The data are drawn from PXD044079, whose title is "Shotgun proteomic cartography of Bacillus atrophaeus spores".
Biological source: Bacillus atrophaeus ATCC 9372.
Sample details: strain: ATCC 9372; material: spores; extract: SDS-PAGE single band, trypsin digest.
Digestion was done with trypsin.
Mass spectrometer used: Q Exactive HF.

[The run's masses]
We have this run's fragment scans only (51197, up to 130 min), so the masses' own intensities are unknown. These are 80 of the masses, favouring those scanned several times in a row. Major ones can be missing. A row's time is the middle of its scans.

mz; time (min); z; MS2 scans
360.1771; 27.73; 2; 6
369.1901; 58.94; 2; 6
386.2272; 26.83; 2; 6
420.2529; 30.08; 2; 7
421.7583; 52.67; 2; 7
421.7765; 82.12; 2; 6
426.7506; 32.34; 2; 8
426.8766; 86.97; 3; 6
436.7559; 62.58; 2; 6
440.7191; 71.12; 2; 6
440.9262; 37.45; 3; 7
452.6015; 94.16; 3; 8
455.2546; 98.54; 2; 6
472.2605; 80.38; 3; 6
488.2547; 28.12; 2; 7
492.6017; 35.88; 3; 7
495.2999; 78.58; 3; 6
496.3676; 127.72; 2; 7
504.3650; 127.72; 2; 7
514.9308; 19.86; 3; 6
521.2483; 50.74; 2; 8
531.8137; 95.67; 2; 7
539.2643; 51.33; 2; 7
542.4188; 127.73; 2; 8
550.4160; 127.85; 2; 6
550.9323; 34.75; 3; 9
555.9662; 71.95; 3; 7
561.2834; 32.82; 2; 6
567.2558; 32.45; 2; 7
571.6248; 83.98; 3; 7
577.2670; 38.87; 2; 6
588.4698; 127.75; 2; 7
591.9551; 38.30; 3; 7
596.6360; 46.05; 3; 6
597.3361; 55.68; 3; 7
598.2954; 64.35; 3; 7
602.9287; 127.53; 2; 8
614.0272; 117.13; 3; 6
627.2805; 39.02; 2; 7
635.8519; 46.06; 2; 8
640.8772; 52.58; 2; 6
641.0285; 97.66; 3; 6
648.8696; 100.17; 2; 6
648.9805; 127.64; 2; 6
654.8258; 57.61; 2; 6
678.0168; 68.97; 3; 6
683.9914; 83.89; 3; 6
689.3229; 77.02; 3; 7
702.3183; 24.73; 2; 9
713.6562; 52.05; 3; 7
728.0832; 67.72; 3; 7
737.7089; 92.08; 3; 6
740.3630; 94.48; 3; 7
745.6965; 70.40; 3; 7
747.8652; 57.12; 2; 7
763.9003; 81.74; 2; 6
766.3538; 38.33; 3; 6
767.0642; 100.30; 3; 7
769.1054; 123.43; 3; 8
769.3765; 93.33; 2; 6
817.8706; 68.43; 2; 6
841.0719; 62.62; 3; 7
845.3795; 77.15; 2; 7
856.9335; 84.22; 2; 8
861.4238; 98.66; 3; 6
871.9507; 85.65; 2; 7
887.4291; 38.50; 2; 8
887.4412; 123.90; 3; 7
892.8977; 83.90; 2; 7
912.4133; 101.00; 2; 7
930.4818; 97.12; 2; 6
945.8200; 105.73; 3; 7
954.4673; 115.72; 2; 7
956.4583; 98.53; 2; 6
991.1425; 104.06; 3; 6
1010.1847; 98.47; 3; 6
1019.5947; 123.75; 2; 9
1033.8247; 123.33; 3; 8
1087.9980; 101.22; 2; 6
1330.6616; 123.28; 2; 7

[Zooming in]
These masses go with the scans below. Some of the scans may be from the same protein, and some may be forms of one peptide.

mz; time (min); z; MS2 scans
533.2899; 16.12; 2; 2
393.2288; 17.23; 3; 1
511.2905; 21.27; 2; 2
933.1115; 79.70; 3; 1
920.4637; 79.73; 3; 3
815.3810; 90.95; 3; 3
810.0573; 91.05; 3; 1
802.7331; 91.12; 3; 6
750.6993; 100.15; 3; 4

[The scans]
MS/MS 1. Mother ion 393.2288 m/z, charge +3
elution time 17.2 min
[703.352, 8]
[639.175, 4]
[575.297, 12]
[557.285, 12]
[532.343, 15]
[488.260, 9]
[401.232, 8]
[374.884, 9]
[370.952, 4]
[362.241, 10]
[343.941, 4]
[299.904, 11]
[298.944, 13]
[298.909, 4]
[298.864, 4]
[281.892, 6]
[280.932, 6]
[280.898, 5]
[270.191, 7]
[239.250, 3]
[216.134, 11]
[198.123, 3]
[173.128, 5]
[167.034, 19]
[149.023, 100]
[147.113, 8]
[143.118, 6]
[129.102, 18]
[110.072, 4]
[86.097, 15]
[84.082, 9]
Ion assignments:
- 147.113: y1
- 362.241: y3
- 532.343: y5
- 270.191: b2
- 401.232: b3
- 488.260: b4
- 575.297: b5
- 703.352: b7
- 129.102: y1-H2O
- 557.285: b5-H2O
- 84.082: imm. K-NH3
- 86.097: imm. L/I
Peptide matches:
#1 RLMSSAGISKK, secure
Protein: Manganese (Mn) catalase (BATR1942_04810, A0ABM5LVJ7)

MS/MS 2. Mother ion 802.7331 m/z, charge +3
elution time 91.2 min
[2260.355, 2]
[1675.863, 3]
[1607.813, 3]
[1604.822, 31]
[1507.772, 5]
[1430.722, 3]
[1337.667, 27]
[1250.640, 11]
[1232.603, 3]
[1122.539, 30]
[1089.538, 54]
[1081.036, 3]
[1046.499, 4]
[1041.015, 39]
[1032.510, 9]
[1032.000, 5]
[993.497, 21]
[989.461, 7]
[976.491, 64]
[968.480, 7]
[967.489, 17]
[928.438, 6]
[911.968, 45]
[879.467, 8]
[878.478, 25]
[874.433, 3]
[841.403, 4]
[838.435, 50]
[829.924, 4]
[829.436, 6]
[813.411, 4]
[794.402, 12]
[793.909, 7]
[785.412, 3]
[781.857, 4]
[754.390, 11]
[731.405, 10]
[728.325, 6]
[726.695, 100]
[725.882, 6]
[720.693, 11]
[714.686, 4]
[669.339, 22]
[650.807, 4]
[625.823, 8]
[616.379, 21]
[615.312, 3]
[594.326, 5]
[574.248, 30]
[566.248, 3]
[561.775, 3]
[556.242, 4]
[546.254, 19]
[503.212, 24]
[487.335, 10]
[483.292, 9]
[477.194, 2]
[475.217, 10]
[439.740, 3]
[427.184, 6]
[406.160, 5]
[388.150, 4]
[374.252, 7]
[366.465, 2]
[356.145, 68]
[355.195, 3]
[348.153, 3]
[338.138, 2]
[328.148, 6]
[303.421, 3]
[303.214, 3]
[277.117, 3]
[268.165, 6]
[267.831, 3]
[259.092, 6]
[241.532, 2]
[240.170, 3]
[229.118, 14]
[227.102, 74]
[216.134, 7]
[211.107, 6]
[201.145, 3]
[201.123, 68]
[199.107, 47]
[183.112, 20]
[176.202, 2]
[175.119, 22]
Ion assignments:
- 175.119: y1
- 303.214: y2
- 374.252: y3
- 487.335: y4
- 616.379: y5
- 731.405: y6
- 878.478: y7
- 439.740: y7^2+
- 993.497: y8
- 1122.539: y9
- 561.775: y9^2+
- 1250.640: y10
- 625.823: y10^2+
- 1337.667: y11
- 669.339: y11^2+
- 725.882: y12^2+
- 1507.772: y13
- 754.390: y13^2+
- 1604.822: y14
- 1675.863: y15
- 838.435: y15^2+
- 911.968: y16^2+
- 976.491: y17^2+
- 1041.015: y18^2+
- 1089.538: y19^2+
- 726.695: y19^3+
- 229.118: b2
- 793.909: y14-H2O^2+
- 794.402: y14-NH3^2+
- 829.436: y15-H2O^2+
- 829.924: y15-NH3^2+
- 967.489: y17-H2O^2+
- 1032.000: y18-H2O^2+
- 211.107: b2-H2O
- 566.248: b5-H2O
- 201.123: a2
- 199.107: int PE-CO
- 216.134: int SK
- 227.102: int PE
- 259.092: int EE
- 268.165: int PGI
- 277.117: int EF
- 348.153: int EFA
- 355.195: int PGIS
- 356.145: int PEE
- 388.150: int EEF-H2O
- 406.160: int EEF
- 477.194: int EEFA
- 483.292: int PGISK
- 503.212: int PEEF
- 574.248: int PEEFA
- 1032.510: y18-H2O^2+ iso1
Peptide matches:
#1 EVPEEFAPGISKEDFDEIAKR, secure
Protein: Manganese (Mn) catalase (BATR1942_04810, A0ABM5LVJ7)

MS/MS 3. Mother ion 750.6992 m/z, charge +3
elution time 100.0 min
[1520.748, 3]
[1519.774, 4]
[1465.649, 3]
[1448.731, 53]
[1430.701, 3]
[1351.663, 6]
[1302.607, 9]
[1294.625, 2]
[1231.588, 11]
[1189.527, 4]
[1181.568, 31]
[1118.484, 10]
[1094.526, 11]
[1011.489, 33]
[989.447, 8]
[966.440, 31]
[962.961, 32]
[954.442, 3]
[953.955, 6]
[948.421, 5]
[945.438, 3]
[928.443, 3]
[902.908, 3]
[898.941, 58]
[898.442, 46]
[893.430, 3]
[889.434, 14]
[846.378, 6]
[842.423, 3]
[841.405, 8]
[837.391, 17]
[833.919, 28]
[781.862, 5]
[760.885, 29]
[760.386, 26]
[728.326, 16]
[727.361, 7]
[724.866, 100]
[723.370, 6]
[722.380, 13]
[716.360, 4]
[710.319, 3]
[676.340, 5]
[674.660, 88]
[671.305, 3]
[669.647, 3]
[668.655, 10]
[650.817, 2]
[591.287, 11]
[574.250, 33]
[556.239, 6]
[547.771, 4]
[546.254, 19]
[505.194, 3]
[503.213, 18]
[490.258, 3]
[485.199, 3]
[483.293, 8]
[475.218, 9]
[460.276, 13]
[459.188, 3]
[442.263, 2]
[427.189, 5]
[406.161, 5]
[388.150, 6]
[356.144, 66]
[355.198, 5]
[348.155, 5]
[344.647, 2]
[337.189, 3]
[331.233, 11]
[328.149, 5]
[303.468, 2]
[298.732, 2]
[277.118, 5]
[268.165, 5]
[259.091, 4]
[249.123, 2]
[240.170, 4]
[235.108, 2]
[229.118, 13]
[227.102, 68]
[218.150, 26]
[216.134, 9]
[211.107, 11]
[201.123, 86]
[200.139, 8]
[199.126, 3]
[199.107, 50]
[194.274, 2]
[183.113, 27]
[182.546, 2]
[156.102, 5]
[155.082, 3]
Against scan 2, the neutral mass is about 156.10 Da lighter. The peaks in common include scan 2's b2. Shifted by that mass: that scan's y3 to 218.150 (y2 here), y4 to 331.233 (y3 here), y5 to 460.276 (y4 here), y8 to 837.391 (y7 here), y9 to 966.440 (y8 here).
Ion assignments:
- 218.150: y2
- 331.233: y3
- 460.276: y4
- 837.391: y7
- 966.440: y8
- 1094.526: y9
- 547.771: y9^2+
- 1181.568: y10
- 591.287: y10^2+
- 1351.663: y12
- 676.340: y12^2+
- 1448.731: y13
- 724.866: y13^2+
- 1519.774: y14
- 760.386: y14^2+
- 833.919: y15^2+
- 898.442: y16^2+
- 962.961: y17^2+
- 1011.489: y18^2+
- 674.660: y18^3+
- 229.118: b2
- 200.139: y2-H2O
- 442.263: y4-H2O
- 948.421: y8-H2O
- 716.360: y13-NH3^2+
- 889.434: y16-H2O^2+
- 953.955: y17-H2O^2+
- 954.442: y17-NH3^2+
- 211.107: b2-H2O
- 201.123: a2
- 155.082: int PG
- 199.107: int PE-CO
- 216.134: int SK
- 227.102: int PE
- 249.123: int EF-CO
- 259.091: int EE
- 268.165: int PGI
- 277.118: int EF
- 348.155: int EFA
- 355.198: int PGIS
- 356.144: int PEE
- 388.150: int EEF-H2O
- 406.161: int EEF
- 483.293: int PGISK
- 503.213: int PEEF
- 574.250: int PEEFA
- 671.305: int PEEFAP
- 760.885: y14^2+ iso1
- 898.941: y16^2+ iso1
Peptide matches:
#1 EVPEEFAPGISKEDFDEIAK, secure
Protein: Manganese (Mn) catalase (BATR1942_04810, A0ABM5LVJ7)

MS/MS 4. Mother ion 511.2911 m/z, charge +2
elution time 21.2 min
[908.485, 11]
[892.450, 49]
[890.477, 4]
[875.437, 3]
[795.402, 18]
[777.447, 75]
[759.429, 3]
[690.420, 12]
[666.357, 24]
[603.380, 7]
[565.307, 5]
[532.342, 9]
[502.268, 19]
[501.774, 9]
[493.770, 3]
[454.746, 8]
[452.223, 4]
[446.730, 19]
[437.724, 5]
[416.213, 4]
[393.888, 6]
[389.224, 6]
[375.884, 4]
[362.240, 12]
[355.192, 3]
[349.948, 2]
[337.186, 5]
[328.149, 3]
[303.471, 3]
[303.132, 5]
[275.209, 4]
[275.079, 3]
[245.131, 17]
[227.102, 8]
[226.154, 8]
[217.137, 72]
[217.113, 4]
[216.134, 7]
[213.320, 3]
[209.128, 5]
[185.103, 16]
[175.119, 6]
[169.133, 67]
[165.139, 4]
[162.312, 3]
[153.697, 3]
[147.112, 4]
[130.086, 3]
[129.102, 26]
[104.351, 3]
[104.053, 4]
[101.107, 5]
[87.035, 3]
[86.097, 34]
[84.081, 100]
Compared with scan 1, this peptide measures about 156.10 Da lighter. The peaks in common include scan 1's y1, y3 and y5. Moved by the same mass: scan 1's b3 to 245.131 (b2 here).
Ion assignments:
- 147.112: y1
- 275.209: y2
- 362.240: y3
- 532.342: y5
- 603.380: y6
- 690.420: y7
- 777.447: y8
- 389.224: y8^2+
- 908.485: y9
- 454.746: y9^2+
- 245.131: b2
- 129.102: y1-H2O
- 130.086: y1-NH3
- 759.429: y8-H2O
- 890.477: y9-H2O
- 217.137: a2
- 303.132: int SSAG
- 84.081: imm. K-NH3
- 86.097: imm. L/I
- 101.107: imm. K
- 104.053: imm. M
Peptide matches:
#1 LMSSAGISKK, secure
Protein: Manganese (Mn) catalase (BATR1942_04810, A0ABM5LVJ7)
Another precursor seems to contribute: KPETINYR (2+), giving y1 175.119, b2 226.154, y3 452.223, y4 565.307, y5 666.357, y6 795.402, y7 892.450

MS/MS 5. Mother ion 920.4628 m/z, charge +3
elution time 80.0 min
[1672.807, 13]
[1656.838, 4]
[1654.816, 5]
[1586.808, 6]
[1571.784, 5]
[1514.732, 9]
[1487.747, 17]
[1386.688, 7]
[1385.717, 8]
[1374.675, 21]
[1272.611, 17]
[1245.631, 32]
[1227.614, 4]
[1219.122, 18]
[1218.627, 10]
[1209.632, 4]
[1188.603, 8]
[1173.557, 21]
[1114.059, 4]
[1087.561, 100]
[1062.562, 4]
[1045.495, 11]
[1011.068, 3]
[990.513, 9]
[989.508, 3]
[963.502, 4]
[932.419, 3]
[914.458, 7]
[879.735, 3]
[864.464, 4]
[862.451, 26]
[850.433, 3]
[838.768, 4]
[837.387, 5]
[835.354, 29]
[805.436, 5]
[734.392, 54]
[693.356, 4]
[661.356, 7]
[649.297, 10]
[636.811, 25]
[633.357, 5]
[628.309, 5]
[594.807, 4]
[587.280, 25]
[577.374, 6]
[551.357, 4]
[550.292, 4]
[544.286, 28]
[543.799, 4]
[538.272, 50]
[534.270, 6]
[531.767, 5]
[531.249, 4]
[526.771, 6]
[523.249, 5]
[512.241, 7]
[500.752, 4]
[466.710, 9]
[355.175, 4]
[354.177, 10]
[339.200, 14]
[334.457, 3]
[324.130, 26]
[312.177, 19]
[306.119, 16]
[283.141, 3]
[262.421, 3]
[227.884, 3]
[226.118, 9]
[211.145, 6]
Ion assignments:
- 312.177: y2
- 538.272: y4
- 734.392: y6
- 805.436: y7
- 862.451: y8
- 990.513: y9
- 1087.561: y10
- 544.286: y10^2+
- 1188.603: y11
- 594.807: y11^2+
- 1245.631: y12
- 1374.675: y13
- 1487.747: y14
- 1586.808: y15
- 1218.627: y23^2+
- 324.130: b3
- 534.270: b5
- 649.297: b6
- 835.354: b8
- 932.419: b9
- 466.710: b9^2+
- 1045.495: b10
- 523.249: b10^2+
- 1173.557: b11
- 587.280: b11^2+
- 1272.611: b12
- 636.811: b12^2+
- 1385.717: b13
- 693.356: b13^2+
- 1514.732: b14
- 1571.784: b15
- 1672.807: b16
- 1227.614: y12-H2O
- 1209.632: y23-H2O^2+
- 306.119: b3-H2O
- 628.309: b12-NH3^2+
- 1654.816: b16-H2O
- 914.458: precursor-H2O^3+
- 211.145: int PI
- 226.118: int PQ
- 283.141: int PQG
- 339.200: int PLQ
- 354.177: int PQGA
- 551.357: int PLQVI
- 1219.122: y23^2+ iso1
Peptide matches:
#1 GEHPIDGEPLQVIEGTPQGAPVPEHR, secure
Protein: Manganese (Mn) catalase (BATR1942_04810, A0ABM5LVJ7)

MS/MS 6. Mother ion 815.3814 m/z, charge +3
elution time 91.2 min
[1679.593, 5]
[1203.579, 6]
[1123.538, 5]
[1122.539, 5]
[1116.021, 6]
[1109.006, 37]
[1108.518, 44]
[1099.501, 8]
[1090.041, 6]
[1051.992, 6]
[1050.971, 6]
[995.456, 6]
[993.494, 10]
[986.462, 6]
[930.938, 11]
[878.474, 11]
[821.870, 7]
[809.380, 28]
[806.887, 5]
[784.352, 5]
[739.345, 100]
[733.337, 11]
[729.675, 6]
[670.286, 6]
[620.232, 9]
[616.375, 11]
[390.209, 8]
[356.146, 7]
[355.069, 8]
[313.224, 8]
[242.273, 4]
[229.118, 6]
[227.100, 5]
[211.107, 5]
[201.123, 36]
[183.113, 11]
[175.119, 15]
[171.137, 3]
Ion assignments:
- 175.119: y1
- 616.375: y5
- 878.474: y7
- 993.494: y8
- 930.938: y16^2+
- 995.456: y17^2+
- 1108.518: y19^2+
- 739.345: y19^3+
- 229.118: b2
- 986.462: y17-H2O^2+
- 1050.971: y18-H2O^2+
- 1099.501: y19-H2O^2+
- 211.107: b2-H2O
- 784.352: b7-H2O
- 201.123: a2
- 809.380: precursor-H2O^3+
- 227.100: int PE
- 313.224: int IAK
- 356.146: int PEE
Peptide matches:
#1 EVPEEFAPGISKEDFDEIAKR with a calcium ion in place of two protons (+37.947 Da) (unlocalised), uncertain
Protein: Manganese (Mn) catalase (BATR1942_04810, A0ABM5LVJ7), if the peptide is right

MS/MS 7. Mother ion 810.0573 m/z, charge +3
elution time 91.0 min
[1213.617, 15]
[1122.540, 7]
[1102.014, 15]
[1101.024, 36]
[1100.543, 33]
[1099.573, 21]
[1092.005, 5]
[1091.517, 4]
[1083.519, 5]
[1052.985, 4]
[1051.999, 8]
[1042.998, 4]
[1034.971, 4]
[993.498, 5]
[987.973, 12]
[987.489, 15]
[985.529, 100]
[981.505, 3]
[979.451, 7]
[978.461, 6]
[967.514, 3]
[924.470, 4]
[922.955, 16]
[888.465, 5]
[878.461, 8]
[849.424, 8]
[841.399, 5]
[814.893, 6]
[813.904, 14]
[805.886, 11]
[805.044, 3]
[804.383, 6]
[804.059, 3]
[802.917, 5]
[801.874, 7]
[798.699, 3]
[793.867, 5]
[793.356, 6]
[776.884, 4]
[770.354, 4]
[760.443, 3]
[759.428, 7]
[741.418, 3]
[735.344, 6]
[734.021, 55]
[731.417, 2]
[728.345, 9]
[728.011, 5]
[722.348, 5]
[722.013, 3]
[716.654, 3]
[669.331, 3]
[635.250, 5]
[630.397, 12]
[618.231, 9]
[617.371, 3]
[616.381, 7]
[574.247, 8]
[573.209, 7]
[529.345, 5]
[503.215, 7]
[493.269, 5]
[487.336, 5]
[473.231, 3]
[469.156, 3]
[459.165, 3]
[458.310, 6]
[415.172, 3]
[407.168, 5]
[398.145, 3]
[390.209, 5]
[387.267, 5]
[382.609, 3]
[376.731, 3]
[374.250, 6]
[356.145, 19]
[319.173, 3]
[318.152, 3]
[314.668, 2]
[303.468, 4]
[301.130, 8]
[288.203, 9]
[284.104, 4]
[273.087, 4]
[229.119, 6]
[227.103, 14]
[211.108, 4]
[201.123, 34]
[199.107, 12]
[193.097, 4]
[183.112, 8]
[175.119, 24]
Ion assignments: none made
Peptide matches: unknown

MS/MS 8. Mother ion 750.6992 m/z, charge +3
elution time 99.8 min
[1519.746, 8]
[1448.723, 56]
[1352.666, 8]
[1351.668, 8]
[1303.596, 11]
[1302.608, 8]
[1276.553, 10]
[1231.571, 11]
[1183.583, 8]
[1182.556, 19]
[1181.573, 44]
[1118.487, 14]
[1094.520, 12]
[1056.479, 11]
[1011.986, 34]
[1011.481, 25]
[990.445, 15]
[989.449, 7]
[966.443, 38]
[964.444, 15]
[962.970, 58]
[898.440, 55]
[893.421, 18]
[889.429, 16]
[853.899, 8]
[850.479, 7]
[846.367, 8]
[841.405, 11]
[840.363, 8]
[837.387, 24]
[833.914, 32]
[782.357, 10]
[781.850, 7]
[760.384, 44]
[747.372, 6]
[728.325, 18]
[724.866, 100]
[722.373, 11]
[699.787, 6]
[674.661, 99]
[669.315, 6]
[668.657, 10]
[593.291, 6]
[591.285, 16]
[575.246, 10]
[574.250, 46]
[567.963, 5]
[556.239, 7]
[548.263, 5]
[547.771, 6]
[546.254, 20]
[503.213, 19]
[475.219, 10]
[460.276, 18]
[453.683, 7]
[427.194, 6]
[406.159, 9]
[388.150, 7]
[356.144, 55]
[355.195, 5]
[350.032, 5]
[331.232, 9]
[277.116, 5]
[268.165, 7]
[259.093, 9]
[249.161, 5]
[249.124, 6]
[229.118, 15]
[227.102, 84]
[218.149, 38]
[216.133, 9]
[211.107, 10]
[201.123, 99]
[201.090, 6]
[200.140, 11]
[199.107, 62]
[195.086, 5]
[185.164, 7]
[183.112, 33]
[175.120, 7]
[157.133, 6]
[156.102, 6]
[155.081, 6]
The same precursor as scan 3 and at about the same time. Recurring here: that scan's y13^2+, y14, y14^2+, y15^2+, y16^2+, y17^2+, y18^2+ and y18^3+.
Ion assignments:
- 218.149: y2
- 331.232: y3
- 460.276: y4
- 722.373: y6
- 837.387: y7
- 966.443: y8
- 1094.520: y9
- 547.771: y9^2+
- 1181.573: y10
- 591.285: y10^2+
- 1351.668: y12
- 1448.723: y13
- 724.866: y13^2+
- 1519.746: y14
- 760.384: y14^2+
- 833.914: y15^2+
- 898.440: y16^2+
- 962.970: y17^2+
- 1011.481: y18^2+
- 674.661: y18^3+
- 229.118: b2
- 200.140: y2-H2O
- 475.219: y8-NH3^2+
- 889.429: y16-H2O^2+
- 211.107: b2-H2O
- 201.123: a2
- 155.081: int PG
- 199.107: int PE-CO
- 216.133: int SK
- 227.102: int PE
- 249.124: int EF-CO
- 259.093: int EE
- 268.165: int PGI
- 277.116: int EF
- 355.195: int PGIS
- 356.144: int PEE
- 388.150: int EEF-H2O
- 406.159: int EEF
- 503.213: int PEEF
- 574.250: int PEEFA
- 1011.986: y18^2+ iso1
- 1352.666: y12 iso1
Peptide matches:
#1 EVPEEFAPGISKEDFDEIAK, secure
Protein: Manganese (Mn) catalase (BATR1942_04810, A0ABM5LVJ7)

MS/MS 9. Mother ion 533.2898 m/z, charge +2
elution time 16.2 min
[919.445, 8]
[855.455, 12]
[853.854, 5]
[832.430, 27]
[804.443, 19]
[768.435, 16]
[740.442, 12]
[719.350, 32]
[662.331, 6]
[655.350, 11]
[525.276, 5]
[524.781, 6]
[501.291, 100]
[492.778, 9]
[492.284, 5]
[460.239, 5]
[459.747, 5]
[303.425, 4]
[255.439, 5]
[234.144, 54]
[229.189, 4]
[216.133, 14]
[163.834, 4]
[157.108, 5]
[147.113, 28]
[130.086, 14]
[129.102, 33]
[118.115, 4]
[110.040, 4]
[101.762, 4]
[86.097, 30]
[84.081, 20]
Ion assignments:
- 147.113: y1
- 234.144: y2
- 662.331: b6
- 719.350: b7
- 832.430: b8
- 460.239: b9^2+
- 129.102: y1-H2O
- 130.086: y1-NH3
- 216.133: y2-H2O
- 655.350: b7-CH4SO
- 768.435: b8-CH4SO
- 804.443: a8
- 501.291: precursor-CH4SO^2+
- 524.781: precursor-NH3^2+
- 84.081: imm. K-NH3
- 86.097: imm. L/I
Peptide matches:
#1 RLM(+15.99)SSAGISK, probable
Protein: Manganese (Mn) catalase (BATR1942_04810, A0ABM5LVJ7)

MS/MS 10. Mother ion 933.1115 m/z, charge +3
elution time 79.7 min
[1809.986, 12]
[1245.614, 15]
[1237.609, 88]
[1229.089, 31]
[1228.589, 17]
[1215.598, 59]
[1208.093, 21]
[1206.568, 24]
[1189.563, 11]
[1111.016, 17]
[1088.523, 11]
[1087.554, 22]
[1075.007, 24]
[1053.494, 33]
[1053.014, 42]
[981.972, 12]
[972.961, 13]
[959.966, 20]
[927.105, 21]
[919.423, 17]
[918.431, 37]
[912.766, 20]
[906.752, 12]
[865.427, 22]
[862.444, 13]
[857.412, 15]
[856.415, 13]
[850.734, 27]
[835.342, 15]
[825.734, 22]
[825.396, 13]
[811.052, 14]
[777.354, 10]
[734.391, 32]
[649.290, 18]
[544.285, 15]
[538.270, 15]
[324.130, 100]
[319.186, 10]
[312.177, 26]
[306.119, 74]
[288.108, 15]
Ion assignments:
- 312.177: y2
- 538.270: y4
- 734.391: y6
- 862.444: y8
- 1087.554: y10
- 544.285: y10^2+
- 1245.614: y12
- 981.972: y18^2+
- 1075.007: y20^2+
- 1237.609: y23^2+
- 825.396: y23^3+
- 324.130: b3
- 649.290: b6
- 835.342: b8
- 1228.589: y12-NH3
- 972.961: y18-H2O^2+
- 1229.089: y23-NH3^2+
- 306.119: b3-H2O
- 927.105: precursor-H2O^3+
- 825.734: y23^3+ iso1
Peptide matches:
#1 GEHPIDGEPLQVIEGTPQGAPVPEHR, carrying a calcium ion in place of two protons (+37.947 Da) at an undetermined site, uncertain
Protein: Manganese (Mn) catalase (BATR1942_04810, A0ABM5LVJ7), if the peptide is right

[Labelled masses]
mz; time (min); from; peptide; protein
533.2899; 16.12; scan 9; RLM(+15.99)SSAGISK; Manganese (Mn) catalase (A0ABM5LVJ7)
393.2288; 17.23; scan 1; RLMSSAGISKK; Manganese (Mn) catalase (A0ABM5LVJ7)
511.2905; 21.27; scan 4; LMSSAGISKK; Manganese (Mn) catalase (A0ABM5LVJ7)
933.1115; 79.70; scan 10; GEHPIDGEPLQVIEGTPQGAPVPEHR, carrying a calcium ion in place of two protons (+37.947 Da) at an undetermined site (only a guess); Manganese (Mn) catalase (A0ABM5LVJ7), if the peptide is right
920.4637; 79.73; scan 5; GEHPIDGEPLQVIEGTPQGAPVPEHR; Manganese (Mn) catalase (A0ABM5LVJ7)
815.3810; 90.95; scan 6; EVPEEFAPGISKEDFDEIAKR, carrying a calcium ion in place of two protons (+37.947 Da) at an undetermined site (only a guess); Manganese (Mn) catalase (A0ABM5LVJ7), if the peptide is right
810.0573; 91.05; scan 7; unlabelled; -
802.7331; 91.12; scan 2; EVPEEFAPGISKEDFDEIAKR; Manganese (Mn) catalase (A0ABM5LVJ7)
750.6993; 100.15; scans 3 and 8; EVPEEFAPGISKEDFDEIAK; Manganese (Mn) catalase (A0ABM5LVJ7)

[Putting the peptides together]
- Scans 1, 2, 3, 4, 5, 8 and 9: 6 peptides of Manganese (Mn) catalase (BATR1942_04810, A0ABM5LVJ7). These scans cover residues 245-301 of its 302 residues. Scans 6 and 10 may belong here too.